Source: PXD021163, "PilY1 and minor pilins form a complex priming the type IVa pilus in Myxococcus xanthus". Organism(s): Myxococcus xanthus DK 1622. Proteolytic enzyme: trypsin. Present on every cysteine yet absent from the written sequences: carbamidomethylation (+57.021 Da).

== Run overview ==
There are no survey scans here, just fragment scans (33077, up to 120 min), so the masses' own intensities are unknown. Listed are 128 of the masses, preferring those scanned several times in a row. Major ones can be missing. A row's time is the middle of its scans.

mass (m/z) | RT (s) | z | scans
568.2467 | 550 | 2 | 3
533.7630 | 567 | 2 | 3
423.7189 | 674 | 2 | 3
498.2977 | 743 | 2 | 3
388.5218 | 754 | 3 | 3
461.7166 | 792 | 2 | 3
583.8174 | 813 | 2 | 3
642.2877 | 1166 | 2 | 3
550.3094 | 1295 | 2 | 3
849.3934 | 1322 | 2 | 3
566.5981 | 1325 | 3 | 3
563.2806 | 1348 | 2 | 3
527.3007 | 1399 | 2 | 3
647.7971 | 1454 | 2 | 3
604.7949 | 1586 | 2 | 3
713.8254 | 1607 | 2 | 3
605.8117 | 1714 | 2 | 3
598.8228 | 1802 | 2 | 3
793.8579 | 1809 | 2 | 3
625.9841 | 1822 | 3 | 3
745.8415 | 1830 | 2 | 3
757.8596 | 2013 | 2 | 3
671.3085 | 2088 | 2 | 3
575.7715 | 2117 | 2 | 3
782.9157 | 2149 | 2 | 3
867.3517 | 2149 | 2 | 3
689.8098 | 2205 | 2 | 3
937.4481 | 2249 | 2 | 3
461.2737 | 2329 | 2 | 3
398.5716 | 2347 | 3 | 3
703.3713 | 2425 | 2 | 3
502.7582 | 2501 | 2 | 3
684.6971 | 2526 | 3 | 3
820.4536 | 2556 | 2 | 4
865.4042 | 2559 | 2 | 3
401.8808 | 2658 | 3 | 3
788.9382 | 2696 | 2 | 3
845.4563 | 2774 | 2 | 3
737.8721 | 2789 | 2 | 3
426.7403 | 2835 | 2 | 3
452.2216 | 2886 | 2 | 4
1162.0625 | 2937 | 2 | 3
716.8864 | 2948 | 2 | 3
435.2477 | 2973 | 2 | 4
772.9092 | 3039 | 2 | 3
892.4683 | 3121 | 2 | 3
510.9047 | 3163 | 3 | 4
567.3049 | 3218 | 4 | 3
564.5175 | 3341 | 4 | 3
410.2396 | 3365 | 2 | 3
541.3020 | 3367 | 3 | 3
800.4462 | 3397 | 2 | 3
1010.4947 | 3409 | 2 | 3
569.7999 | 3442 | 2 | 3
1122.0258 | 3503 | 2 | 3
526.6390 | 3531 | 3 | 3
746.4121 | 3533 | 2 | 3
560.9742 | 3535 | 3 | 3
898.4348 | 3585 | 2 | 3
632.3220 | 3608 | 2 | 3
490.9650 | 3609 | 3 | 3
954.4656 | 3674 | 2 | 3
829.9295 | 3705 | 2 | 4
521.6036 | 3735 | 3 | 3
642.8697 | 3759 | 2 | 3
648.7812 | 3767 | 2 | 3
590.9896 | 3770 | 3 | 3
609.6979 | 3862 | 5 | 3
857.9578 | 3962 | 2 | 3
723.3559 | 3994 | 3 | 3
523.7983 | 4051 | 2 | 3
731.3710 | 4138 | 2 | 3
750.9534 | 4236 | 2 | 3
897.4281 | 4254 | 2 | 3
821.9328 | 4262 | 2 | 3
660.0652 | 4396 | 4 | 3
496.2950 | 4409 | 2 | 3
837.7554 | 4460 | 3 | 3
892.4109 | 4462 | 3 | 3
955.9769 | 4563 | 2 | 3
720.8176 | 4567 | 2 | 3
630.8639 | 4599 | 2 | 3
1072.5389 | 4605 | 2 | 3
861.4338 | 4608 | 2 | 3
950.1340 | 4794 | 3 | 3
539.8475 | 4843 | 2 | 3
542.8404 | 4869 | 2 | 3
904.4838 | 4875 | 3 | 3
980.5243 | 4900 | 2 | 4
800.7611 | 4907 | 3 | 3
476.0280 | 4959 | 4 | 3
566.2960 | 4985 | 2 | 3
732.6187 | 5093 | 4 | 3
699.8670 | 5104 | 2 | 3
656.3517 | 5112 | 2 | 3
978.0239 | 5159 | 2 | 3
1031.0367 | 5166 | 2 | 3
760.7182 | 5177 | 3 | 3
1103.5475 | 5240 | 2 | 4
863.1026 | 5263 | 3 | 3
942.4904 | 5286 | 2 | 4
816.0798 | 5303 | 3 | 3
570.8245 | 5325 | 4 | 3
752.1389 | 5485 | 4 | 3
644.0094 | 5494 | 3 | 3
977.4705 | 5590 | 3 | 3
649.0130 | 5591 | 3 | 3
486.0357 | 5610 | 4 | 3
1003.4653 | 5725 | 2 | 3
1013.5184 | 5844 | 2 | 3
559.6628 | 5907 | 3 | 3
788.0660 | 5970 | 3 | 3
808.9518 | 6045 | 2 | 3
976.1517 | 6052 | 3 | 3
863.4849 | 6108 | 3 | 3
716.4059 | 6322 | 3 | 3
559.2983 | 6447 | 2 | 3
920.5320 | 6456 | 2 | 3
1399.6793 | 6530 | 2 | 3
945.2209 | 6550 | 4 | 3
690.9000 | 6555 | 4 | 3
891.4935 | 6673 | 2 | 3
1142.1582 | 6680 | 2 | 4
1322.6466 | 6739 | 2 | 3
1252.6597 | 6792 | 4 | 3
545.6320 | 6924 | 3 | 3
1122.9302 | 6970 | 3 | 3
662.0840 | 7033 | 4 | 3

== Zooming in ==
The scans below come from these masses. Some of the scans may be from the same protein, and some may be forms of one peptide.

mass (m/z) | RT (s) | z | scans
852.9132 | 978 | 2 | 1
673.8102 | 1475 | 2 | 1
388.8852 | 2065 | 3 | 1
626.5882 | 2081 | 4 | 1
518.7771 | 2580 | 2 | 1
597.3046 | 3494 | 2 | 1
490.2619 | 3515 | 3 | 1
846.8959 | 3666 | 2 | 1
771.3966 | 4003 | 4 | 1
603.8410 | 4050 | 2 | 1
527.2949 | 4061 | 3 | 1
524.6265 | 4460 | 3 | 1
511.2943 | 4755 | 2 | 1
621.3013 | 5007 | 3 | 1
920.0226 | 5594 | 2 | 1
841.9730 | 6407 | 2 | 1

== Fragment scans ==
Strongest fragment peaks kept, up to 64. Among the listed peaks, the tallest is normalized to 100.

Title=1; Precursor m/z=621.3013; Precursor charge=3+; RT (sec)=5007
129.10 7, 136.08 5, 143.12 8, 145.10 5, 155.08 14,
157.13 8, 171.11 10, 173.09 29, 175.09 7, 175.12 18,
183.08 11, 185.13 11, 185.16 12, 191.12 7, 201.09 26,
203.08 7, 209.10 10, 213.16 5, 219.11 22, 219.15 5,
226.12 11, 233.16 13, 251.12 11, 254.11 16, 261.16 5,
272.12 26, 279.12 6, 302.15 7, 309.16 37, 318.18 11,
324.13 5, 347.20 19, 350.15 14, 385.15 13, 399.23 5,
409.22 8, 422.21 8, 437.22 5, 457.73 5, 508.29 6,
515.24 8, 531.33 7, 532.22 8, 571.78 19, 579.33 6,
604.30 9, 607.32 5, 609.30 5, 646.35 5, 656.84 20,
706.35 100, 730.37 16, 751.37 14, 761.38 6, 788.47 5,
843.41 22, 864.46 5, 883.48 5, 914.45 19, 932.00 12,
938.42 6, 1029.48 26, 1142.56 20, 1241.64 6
Ions assigned: y1 +R at 175.12, y3 +AT at 347.20, y5 +FD at 609.30, y6 +P at 706.35, y7 +H at 843.41, y7^2 at 422.21, y8 +A at 914.45, y8^2 at 457.73, y9 +D at 1029.48, y9^2 at 515.24, y10 +L at 1142.56, y10^2 at 571.78, y12^2 +AV at 656.84, y13^2 +F at 730.37, b2 +EA at 201.09, b3 +A at 272.12, b2-18 at 183.08, b3-18 at 254.11, b4-18 at 385.15, b5-18 at 532.22, a2 at 173.09, internal-AV-28 at 143.12, internal-AV at 171.11, internal-AM-28 at 175.09, internal-VL-28 at 185.16, internal-FA-28 at 191.12, internal-AM at 203.08, internal-AH at 209.10, internal-VL at 213.16, internal-FA at 219.11, internal-MF-28 at 251.12, internal-MF at 279.12, internal-FAV at 318.18, internal-DAH at 324.13, internal-AMF at 350.15, internal-AVLD at 399.23, internal-LDAH at 437.22
Sequence: EAAMFAVLDAHPFDATR, 99%

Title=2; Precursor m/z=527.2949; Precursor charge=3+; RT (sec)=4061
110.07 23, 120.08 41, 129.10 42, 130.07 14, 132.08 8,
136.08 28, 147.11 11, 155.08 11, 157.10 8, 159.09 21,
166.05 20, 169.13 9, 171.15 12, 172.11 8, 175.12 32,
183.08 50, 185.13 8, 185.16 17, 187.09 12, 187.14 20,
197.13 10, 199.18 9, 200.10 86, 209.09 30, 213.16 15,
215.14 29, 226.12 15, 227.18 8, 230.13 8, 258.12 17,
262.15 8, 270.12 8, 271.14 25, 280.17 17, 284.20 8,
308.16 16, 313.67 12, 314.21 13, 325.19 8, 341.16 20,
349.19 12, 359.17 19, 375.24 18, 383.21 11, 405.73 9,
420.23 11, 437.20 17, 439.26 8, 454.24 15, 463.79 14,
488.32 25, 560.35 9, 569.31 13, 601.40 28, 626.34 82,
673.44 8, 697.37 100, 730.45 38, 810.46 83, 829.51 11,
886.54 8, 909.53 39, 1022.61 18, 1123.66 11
Ions assigned: y1 +R at 175.12, y5 at 569.31, y6 +G at 626.34, y6^2 at 313.67, y7 +A at 697.37, y7^2 at 349.19, y8 +L at 810.46, y8^2 at 405.73, y9 +V at 909.53, y10 +L at 1022.61, y11 +T at 1123.66, b2 +AQ at 200.10, b3 +A at 271.14, b2-17 at 183.08, a2 at 172.11, internal-LA at 185.13, internal-LV-28 at 185.16, internal-TL-28 at 187.14, internal-TL-18 at 197.13, internal-LV at 213.16, internal-TL at 215.14, internal-AW-28 at 230.13, internal-AW at 258.12, internal-VLA at 284.20, internal-TLV at 314.21, internal-AWT-18 at 341.16, internal-AWT at 359.17, Imm-H at 110.07, Imm-W at 159.09
Sequence: AQAWTLVLAGGTHVR, 98%

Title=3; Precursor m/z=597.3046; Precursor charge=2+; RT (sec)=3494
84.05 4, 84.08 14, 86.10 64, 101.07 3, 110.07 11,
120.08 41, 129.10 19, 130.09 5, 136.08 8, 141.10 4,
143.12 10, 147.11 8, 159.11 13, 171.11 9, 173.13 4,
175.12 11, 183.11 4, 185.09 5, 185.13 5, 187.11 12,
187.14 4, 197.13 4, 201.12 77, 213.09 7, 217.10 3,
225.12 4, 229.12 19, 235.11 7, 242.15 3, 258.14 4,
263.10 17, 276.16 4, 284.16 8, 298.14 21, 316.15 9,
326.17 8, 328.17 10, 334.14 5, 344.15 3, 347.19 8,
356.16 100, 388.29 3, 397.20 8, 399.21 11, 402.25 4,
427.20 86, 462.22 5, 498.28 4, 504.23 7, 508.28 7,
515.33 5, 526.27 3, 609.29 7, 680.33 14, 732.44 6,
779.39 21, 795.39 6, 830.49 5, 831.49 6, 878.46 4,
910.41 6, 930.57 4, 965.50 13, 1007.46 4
Ions assigned: y1 +K at 147.11, y2 +E at 276.16, y3 +A at 347.19, y4 +D at 462.22, y5 +F at 609.29, y6 +A at 680.33, y7 +V at 779.39, y8 +V at 878.46, y9 +S at 965.50, b2 +DI at 229.12, b3 +S at 316.15, y1-18 at 129.10, y1-17 at 130.09, y2-18 at 258.14, b3-18 at 298.14, b4-18 at 397.20, a2 at 201.12, internal-VA-28 at 143.12, internal-SV-28 at 159.11, internal-VA at 171.11, internal-SV at 187.11, internal-FD-28 at 235.11, internal-FD at 263.10, internal-AFD at 334.14, Imm-E-18 at 84.05, Imm-K-17 at 84.08, Imm-L/I at 86.10, Imm-F at 120.08
Sequence: DISVVAFDAEK, 99%

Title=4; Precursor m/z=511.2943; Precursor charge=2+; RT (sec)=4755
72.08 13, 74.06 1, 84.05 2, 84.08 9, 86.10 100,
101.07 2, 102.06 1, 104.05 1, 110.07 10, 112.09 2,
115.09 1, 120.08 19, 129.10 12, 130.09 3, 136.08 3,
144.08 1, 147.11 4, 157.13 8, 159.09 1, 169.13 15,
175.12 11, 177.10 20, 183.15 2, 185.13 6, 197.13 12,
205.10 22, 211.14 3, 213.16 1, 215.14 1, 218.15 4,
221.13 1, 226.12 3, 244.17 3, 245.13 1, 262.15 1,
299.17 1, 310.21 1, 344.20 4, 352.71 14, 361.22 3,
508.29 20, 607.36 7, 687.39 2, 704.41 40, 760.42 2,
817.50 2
Ions assigned: y1 +R at 175.12, y2 +S at 262.15, y3 +V at 361.22, y4 +F at 508.29, y5 +V at 607.36, y6 +P at 704.41, y6^2 at 352.71, y7 +L at 817.50, b2 +GF at 205.10, y2-17 at 245.13, y3-17 at 344.20, y6-17 at 687.39, a2 at 177.10, internal-PV-28 at 169.13, internal-LP-28 at 183.15, internal-PV at 197.13, internal-LP at 211.14, internal-LPV at 310.21, Imm-V at 72.08, Imm-L/I at 86.10, Imm-R-17 at 112.09, Imm-F at 120.08
Sequence: GFLPVFVSR, 90%

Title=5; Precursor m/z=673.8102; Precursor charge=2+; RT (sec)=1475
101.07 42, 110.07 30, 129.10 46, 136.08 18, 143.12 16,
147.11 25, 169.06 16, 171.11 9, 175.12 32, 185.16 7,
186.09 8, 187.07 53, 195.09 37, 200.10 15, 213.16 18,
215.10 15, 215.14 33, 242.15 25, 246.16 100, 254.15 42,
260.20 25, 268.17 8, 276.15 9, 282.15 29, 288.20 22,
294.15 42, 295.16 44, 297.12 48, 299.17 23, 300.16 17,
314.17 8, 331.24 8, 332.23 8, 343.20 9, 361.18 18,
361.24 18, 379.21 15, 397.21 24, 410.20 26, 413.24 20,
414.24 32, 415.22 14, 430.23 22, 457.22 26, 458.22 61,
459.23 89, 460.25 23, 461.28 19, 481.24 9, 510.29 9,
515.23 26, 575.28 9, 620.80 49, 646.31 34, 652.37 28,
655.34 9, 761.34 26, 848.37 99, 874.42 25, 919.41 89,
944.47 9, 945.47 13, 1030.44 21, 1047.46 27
Ions assigned: y1 +R at 175.12, y2 +A at 246.16, y3 +D at 361.18, y4 +V at 460.25, y5 +D at 575.28, y6 +A at 646.31, y7 +D at 761.34, y8 +S at 848.37, y9 +A at 919.41, y10 +Q at 1047.46, b2 +EG at 187.07, b3 +I at 300.16, y10-17 at 1030.44, y10-18^2 at 515.23, b2-18 at 169.06, b3-18 at 282.15, b4-18 at 410.20, b5-18 at 481.24, internal-GIQ at 299.17, Imm-Q at 101.07
Sequence: EGIQASDADVDAR, 99%

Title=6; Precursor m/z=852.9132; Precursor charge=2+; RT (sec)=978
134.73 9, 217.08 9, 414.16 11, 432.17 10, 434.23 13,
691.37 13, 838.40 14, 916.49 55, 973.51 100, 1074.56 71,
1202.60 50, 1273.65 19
Ions assigned: y4 at 434.23, y7 +GTV at 691.37, y9 +PQ at 916.49, y10 +G at 973.51, y11 +T at 1074.56, y12 +Q at 1202.60, y13 +A at 1273.65, b5 at 432.17, b5-18 at 414.16, internal-SE at 217.08
Sequence: SSEGAAQTGPQGTVSRTA, 90%

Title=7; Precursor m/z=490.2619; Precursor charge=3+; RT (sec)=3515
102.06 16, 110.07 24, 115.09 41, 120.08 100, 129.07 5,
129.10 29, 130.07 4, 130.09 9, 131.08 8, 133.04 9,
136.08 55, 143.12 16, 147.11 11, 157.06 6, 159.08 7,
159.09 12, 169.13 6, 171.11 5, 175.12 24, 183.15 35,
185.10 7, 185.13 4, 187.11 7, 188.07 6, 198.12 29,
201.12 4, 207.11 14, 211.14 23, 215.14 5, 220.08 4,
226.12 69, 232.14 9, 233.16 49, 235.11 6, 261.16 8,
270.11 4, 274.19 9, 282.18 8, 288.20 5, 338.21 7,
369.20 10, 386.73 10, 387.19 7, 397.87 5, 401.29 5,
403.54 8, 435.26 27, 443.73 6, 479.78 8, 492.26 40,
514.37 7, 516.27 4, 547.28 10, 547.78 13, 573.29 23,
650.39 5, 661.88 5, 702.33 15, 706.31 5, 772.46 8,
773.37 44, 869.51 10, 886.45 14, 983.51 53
Ions assigned: y1 +R at 175.12, y2 +G at 232.14, y3 +H at 369.20, y3^2 at 185.10, y5 +GF at 573.29, y6 +E at 702.33, y7 +A at 773.37, y7^2 at 387.19, y8 +L at 886.45, y8^2 at 443.73, y9 +P at 983.51, y9^2 at 492.26, y11^3 +PQ at 403.54, b2 +LF at 261.16, y10-18^2 at 547.28, y10-17^2 at 547.78, a2 at 233.16, internal-PL-28 at 183.15, internal-LA at 185.13, internal-PQ-28 at 198.12, internal-PL at 211.14, internal-PQ at 226.12, internal-PLA at 282.18, Imm-E at 102.06, Imm-H at 110.07, Imm-F at 120.08
Sequence: LFPQPLAEGFHGR, 99%

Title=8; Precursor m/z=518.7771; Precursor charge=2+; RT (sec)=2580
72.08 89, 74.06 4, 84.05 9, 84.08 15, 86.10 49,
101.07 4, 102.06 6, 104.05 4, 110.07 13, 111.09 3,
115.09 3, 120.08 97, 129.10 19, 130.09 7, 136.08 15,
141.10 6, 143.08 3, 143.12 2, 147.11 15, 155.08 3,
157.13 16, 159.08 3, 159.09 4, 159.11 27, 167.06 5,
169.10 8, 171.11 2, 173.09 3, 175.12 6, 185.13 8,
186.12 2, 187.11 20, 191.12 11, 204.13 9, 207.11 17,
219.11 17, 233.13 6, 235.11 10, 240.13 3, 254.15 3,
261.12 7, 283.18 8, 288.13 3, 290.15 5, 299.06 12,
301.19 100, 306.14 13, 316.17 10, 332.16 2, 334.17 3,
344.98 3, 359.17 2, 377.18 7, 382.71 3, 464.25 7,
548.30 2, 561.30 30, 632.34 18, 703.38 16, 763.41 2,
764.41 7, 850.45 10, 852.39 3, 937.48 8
Ions assigned: y1 +K at 147.11, y2 +G at 204.13, y3 +P at 301.19, y4 +Y at 464.25, y5 +P at 561.30, y6 +A at 632.34, y7 +A at 703.38, y8 +F at 850.45, y9 +S at 937.48, b2 +VS at 187.11, b3 +F at 334.17, y1-18 at 129.10, y1-17 at 130.09, y2-18 at 186.12, y3-18 at 283.18, b2-18 at 169.10, b3-18 at 316.17, a2 at 159.11, internal-AA-28 at 115.09, internal-AA at 143.08, internal-PG at 155.08, internal-FA-28 at 191.12, internal-SF-28 at 207.11, internal-FA at 219.11, internal-PY-28 at 233.13, internal-SF at 235.11, internal-AAP at 240.13, internal-PY at 261.12, internal-SFA-18 at 288.13, internal-FAA at 290.15, internal-SFA at 306.14, internal-APY at 332.16, internal-SFAA at 377.18, Imm-V at 72.08, Imm-K-17 at 84.08, Imm-F at 120.08, Imm-Y at 136.08
Sequence: VSFAAPYPGK, 99%

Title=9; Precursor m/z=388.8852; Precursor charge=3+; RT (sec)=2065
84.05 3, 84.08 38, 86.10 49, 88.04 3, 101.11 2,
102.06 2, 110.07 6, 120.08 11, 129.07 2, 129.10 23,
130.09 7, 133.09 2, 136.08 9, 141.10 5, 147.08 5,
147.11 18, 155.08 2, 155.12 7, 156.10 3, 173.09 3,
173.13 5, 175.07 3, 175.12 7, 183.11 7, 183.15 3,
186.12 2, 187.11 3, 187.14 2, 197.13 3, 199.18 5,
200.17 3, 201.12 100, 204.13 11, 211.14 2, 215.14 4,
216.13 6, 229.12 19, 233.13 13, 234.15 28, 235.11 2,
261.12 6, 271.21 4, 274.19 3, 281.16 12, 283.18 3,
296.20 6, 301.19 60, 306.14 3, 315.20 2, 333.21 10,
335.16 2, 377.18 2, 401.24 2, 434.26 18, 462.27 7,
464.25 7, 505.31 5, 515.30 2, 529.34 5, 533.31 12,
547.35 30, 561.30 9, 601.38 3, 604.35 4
Relative to scan 8, the neutral mass is about 128.09 Da heavier. Shared peaks include scan 8's y1, y2, y3, y4 and y5. Moved by the same mass: that scan's b2 to 315.20 (b3 here), b3 to 462.27 (b4 here).
Ions assigned: y1 +K at 147.11, y2 +G at 204.13, y3 +P at 301.19, y4 +Y at 464.25, y5 +P at 561.30, y5^2 at 281.16, b3 +KVS at 315.20, b4 +F at 462.27, b5 +A at 533.31, b6 +A at 604.35, y1-18 at 129.10, y1-17 at 130.09, y2-18 at 186.12, y2-17 at 187.11, y3-18 at 283.18, b2-17 at 211.14, b5-18 at 515.30, a1 at 101.11, a2 at 200.17, a5 at 505.31, internal-SFA at 306.14, internal-SFAA at 377.18, Imm-K-17 at 84.08, Imm-F at 120.08, Imm-Y at 136.08
Sequence: KVSFAAPYPGK, 99%

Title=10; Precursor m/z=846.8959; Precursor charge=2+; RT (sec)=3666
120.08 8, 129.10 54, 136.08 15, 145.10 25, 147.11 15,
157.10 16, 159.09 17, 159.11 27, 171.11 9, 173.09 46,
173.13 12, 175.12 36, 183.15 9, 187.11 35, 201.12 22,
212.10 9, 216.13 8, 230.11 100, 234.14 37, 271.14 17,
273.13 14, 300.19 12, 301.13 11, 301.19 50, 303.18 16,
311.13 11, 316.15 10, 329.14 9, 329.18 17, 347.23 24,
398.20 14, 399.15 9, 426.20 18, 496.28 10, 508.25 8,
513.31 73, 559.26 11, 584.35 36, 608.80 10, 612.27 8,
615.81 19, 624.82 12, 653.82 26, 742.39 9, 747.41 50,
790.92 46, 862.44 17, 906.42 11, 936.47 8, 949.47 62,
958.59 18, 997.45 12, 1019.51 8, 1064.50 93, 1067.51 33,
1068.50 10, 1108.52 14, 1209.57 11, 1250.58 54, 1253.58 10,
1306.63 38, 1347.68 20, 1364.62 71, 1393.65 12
Ions assigned: y1 +R at 175.12, y3 +GA at 303.18, y5 +PL at 513.31, y6 +A at 584.35, y7 +Y at 747.41, y8 +D at 862.44, y9 +S at 949.47, y10 +D at 1064.50, y11 +W at 1250.58, y12 +N at 1364.62, b2 +TA at 173.09, b3 +G at 230.11, b4 +V at 329.18, y5-17 at 496.28, b3-18 at 212.10, b5-17 at 426.20, b6-17 at 612.27, a2 at 145.10, a4 at 301.19, internal-GV-28 at 129.10, internal-GV at 157.10, internal-LG at 171.11, internal-GVN at 271.14, internal-NW-28 at 273.13, internal-NW at 301.13, Imm-Y at 136.08, Imm-W at 159.09
Sequence: TAGVNWDSDYAPLGAR, 90%

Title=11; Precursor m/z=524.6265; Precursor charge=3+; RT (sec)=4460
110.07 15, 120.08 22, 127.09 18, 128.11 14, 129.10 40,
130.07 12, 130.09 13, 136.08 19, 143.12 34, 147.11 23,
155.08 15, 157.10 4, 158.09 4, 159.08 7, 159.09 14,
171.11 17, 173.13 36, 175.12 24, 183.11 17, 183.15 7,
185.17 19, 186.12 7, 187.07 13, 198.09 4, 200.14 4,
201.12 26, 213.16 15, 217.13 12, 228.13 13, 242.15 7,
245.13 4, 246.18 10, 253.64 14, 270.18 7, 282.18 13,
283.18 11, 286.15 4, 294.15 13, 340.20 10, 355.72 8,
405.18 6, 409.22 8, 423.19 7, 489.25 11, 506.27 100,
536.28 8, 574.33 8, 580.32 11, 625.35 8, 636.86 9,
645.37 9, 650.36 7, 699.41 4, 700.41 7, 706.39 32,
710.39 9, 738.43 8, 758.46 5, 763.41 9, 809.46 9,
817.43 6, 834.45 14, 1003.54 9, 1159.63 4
Ions assigned: y1 +R at 175.12, y3 +FS at 409.22, y4 +P at 506.27, y4^2 at 253.64, y6 +SL at 706.39, y7 +Q at 834.45, b2 +GP at 155.08, b4 +GK at 340.20, b6 +VW at 625.35, b7 +L at 738.43, y1-17 at 158.09, y2-17 at 245.13, y4-17 at 489.25, y7-17 at 817.43, y12-18^2 at 700.41, a2 at 127.09, internal-PGK at 283.18, Imm-F at 120.08, Imm-W at 159.09
Sequence: GPGKVWLQSLPFSR, 99%

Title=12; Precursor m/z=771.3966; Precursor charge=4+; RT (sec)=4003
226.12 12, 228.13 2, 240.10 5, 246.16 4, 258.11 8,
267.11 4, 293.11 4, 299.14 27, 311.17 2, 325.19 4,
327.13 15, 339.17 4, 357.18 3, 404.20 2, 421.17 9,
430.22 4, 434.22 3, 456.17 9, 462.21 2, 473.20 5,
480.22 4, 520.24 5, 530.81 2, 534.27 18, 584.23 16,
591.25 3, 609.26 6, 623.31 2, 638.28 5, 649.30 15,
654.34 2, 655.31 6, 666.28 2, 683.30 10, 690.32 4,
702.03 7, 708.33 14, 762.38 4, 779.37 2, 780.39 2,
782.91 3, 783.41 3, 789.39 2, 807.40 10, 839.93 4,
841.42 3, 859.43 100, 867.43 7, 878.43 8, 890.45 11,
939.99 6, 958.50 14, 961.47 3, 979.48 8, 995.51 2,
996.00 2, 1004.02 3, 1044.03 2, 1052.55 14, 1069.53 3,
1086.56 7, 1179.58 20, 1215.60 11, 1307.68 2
Ions assigned: y2 +AR at 246.16, y5 +TFE at 623.31, y7 +PF at 867.43, y7^2 at 434.22, y10 +PNT at 1179.58, y11 +K at 1307.68, y11^2 at 654.34, y14^2 +SGL at 782.91, y15^2 +N at 839.93, y16^2 +T at 890.45, y17^2 +V at 939.99, y18^2 +Q at 1004.02, y19^2 +P at 1052.55, y19^3 at 702.03, b2 +EH at 267.11, b4 +NV at 480.22, b5 +E at 609.26, b6 +V at 708.33, b7 +V at 807.40, b7^2 at 404.20, b8 +A at 878.43, b9 +T at 979.48, y19-17^2 at 1044.03, b4-18 at 462.21, b5-18 at 591.25, b6-18 at 690.32, b7-18 at 789.39, b9-18 at 961.47, internal-PQV at 325.19, y14^2 iso1 at 783.41
Sequence: EHNVEVVATPQVTNSGLKPNTPFTFEAR, 99%

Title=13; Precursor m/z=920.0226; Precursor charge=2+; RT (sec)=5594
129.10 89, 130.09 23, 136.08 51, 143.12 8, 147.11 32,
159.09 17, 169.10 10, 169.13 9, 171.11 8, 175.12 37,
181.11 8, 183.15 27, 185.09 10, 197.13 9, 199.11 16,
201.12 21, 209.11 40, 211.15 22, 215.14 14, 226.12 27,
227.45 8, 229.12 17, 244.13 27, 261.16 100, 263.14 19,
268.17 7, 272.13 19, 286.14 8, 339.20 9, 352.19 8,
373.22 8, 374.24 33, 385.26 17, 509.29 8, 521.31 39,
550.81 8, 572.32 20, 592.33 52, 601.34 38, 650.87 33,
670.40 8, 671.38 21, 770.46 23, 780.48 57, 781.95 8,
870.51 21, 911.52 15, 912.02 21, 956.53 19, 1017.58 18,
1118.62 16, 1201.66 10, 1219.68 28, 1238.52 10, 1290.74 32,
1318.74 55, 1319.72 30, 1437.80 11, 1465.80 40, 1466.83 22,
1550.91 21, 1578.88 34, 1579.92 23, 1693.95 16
Ions assigned: y1 +K at 147.11, y2 +N at 261.16, y3 +L at 374.24, y4 +F at 521.31, b6 at 670.40, b8 +SL at 870.51, b9 +F at 1017.58, b9^2 at 509.29, b10 +T at 1118.62, b11 +T at 1219.68, b12 +V at 1318.74, b13 +F at 1465.80, b14 +L at 1578.88, y1-18 at 129.10, y1-17 at 130.09, y2-17 at 244.13, b10-18^2 at 550.81, b11-18 at 1201.66, b11-18^2 at 601.34, b12-18^2 at 650.87, a12 at 1290.74, precursor-17^2 at 911.52, precursor-17^2 iso1 at 912.02
Sequence: RLLTGESLFTTVFLNK, 99%

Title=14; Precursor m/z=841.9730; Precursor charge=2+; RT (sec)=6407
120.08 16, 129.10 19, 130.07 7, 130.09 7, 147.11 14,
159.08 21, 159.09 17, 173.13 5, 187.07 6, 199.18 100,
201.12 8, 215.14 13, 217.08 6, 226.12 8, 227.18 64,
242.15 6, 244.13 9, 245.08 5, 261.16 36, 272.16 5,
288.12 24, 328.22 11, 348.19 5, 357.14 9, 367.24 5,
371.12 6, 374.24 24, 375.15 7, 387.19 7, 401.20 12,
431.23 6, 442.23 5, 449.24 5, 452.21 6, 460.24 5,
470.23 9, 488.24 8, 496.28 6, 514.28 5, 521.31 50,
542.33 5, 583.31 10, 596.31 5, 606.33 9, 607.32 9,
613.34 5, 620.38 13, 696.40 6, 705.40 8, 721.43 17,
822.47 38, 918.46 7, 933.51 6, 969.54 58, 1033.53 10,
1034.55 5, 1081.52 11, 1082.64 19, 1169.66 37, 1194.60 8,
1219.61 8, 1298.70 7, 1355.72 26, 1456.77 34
Relative to scan 13, the neutral mass is about 156.10 Da lighter. Recurring here: scan 13's y1, y2, y3 and y4.
Ions assigned: y1 +K at 147.11, y2 +N at 261.16, y3 +L at 374.24, y4 +F at 521.31, y5 +V at 620.38, y6 +T at 721.43, y7 +T at 822.47, y8 +F at 969.54, y10 +SL at 1169.66, y11 +E at 1298.70, y12 +G at 1355.72, y13 +T at 1456.77, b2 +LL at 227.18, b3 +T at 328.22, b5 +GE at 514.28, y1-18 at 129.10, y1-17 at 130.09, y2-17 at 244.13, b4-18 at 367.24, b5-18 at 496.28, b6-18 at 583.31, b7-18 at 696.40, a2 at 199.18, internal-TG at 159.08, internal-SL-28 at 173.13, internal-GE at 187.07, internal-SL at 201.12, internal-LT at 215.14, internal-ES at 217.08, internal-LTG at 272.16, internal-TGE at 288.12, internal-SLF at 348.19, internal-TGES at 375.15, internal-GESL at 387.19, internal-LTGE at 401.20, internal-SLFT at 449.24, Imm-F at 120.08
Sequence: LLTGESLFTTVFLNK, 99%
Probably mixed in: LQVEHPVTEWVTGLDLVAM[Oxidation]QIK (3+, m/z 841.45): b2 at 242.15, y5 at 606.33, b5 at 607.32, y6 at 705.40, y8 at 933.51, b9 at 1033.53, b10 at 1219.61

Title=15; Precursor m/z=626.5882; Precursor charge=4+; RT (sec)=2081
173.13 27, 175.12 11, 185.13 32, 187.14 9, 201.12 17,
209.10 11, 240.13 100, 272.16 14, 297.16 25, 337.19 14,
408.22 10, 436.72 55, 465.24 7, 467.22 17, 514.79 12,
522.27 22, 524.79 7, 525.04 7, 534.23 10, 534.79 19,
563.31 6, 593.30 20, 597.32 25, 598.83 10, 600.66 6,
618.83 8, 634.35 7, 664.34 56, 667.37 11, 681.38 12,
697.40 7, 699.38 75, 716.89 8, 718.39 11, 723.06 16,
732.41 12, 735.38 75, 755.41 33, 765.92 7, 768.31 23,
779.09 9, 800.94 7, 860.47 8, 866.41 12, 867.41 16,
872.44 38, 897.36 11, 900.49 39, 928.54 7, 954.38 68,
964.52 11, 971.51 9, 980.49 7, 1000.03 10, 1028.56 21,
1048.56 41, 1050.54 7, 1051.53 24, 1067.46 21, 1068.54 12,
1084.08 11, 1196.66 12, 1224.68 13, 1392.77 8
Ions assigned: y1 +R at 175.12, y4 +PSY at 522.27, y5 +A at 593.30, y5^2 at 297.16, y6 +A at 664.34, y7 +A at 735.38, y8 +H at 872.44, y8^2 at 436.72, y9 +V at 971.51, y12^2 +PAP at 618.83, y18^2 at 900.49, y18^3 at 600.66, y19^2 +Q at 964.52, y20^2 +A at 1000.03, y21^2 +P at 1048.56, y21^3 at 699.38, y22^2 +A at 1084.08, y22^3 at 723.06, y23^3 +P at 755.41, y24^3 +A at 779.09, b3 +PAA at 240.13, b4 +P at 337.19, b5 +A at 408.22, b11 at 1028.56, b11^2 at 514.79, b12^2 +P at 563.31, b13 +A at 1196.66, b13^2 at 598.83, b14^2 +A at 634.35, b16^2 +PA at 718.39, y10-18 at 1050.54, y10-17 at 1051.53, internal-HA at 209.10, internal-PAPAQ at 465.24
Sequence: PAAPAPAQPARPAAPAPVHAAAPSYR, 90%

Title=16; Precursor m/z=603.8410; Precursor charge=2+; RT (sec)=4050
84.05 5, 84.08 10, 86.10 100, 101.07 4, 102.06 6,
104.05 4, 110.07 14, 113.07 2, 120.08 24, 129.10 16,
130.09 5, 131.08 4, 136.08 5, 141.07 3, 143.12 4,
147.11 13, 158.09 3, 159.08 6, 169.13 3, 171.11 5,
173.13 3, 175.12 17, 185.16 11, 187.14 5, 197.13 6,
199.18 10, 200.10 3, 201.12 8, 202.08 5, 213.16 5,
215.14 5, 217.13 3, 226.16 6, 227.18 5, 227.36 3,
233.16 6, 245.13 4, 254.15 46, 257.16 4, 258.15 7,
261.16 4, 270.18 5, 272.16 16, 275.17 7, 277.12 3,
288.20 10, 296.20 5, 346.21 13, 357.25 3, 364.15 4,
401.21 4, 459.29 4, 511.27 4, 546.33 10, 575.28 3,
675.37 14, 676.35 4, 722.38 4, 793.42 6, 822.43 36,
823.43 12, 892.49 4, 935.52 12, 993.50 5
Ions assigned: y1 +K at 147.11, y2 +Q at 275.17, y3 +A at 346.21, y4 +I at 459.29, y5 +S at 546.33, y6 +E at 675.37, y7 +F at 822.43, y8 +L at 935.52, b2 +GT at 159.08, b3 +L at 272.16, y1-18 at 129.10, y1-17 at 130.09, y2-18 at 257.16, y2-17 at 258.15, b2-18 at 141.07, b3-18 at 254.15, a2 at 131.08, internal-SI-28 at 173.13, internal-TL-28 at 187.14, internal-TL-18 at 197.13, internal-LL-28 at 199.18, internal-AQ at 200.10, internal-SI at 201.12, internal-TL at 215.14, internal-LL at 227.18, internal-LF-28 at 233.16, internal-LF at 261.16, internal-FE at 277.12, internal-FES at 364.15, Imm-E-18 at 84.05, Imm-K-17 at 84.08, Imm-L/I at 86.10, Imm-Q at 101.07, Imm-E at 102.06, Imm-F at 120.08
Sequence: GTLLFESIAQK, 99%

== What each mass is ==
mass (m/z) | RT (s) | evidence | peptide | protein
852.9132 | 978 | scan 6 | SSEGAAQTGPQGTVSRTA | YtxH domain-containing protein (Q1D8T6)
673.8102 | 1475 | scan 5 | EGIQASDADVDAR | tig
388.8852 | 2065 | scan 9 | KVSFAAPYPGK | TIGR00266 family protein (Q1DF90)
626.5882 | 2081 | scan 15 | PAAPAPAQPARPAAPAPVHAAAPSYR | Twitching motility protein (Q1CXQ1)
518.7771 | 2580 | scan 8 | VSFAAPYPGK | TIGR00266 family protein (Q1DF90)
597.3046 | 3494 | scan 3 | DISVVAFDAEK | Uncharacterized protein (Q1DDV2)
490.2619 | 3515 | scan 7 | LFPQPLAEGFHGR | Uncharacterized protein (Q1DDV2)
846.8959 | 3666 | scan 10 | TAGVNWDSDYAPLGAR | Uncharacterized protein (Q1DDV2)
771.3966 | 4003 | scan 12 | EHNVEVVATPQVTNSGLKPNTPFTFEAR | tig
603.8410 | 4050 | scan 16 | GTLLFESIAQK | tig
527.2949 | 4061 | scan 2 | AQAWTLVLAGGTHVR | Uncharacterized protein (Q1DDV2)
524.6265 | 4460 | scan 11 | GPGKVWLQSLPFSR | TIGR00266 family protein (Q1DF90)
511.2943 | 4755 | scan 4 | GFLPVFVSR | Uncharacterized protein (Q1D8T5)
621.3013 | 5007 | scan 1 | EAAMFAVLDAHPFDATR | Uncharacterized protein (Q1DDV2)
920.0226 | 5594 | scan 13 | RLLTGESLFTTVFLNK | TIGR00266 family protein (Q1DF90)
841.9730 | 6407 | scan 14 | LLTGESLFTTVFLNK | TIGR00266 family protein (Q1DF90)

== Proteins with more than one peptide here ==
- Scans 1, 2, 3, 7 and 10: 5 peptides of Uncharacterized protein (MXAN_0910, Q1DDV2). These scans cover residues 134-150, 347-357, 379-409 and 465-477 of its 507 residues.
- Scans 5, 12 and 16: 3 peptides of Trigger factor (tig, Q1DAT1). These scans cover residues 81-108 and 354-377 of its 425 residues.
- Scans 8, 9, 11, 13 and 14: 5 peptides of TIGR00266 family protein (MXAN_0412, Q1DF90). These scans cover residues 69-84, 91-101 and 219-232 of its 265 residues.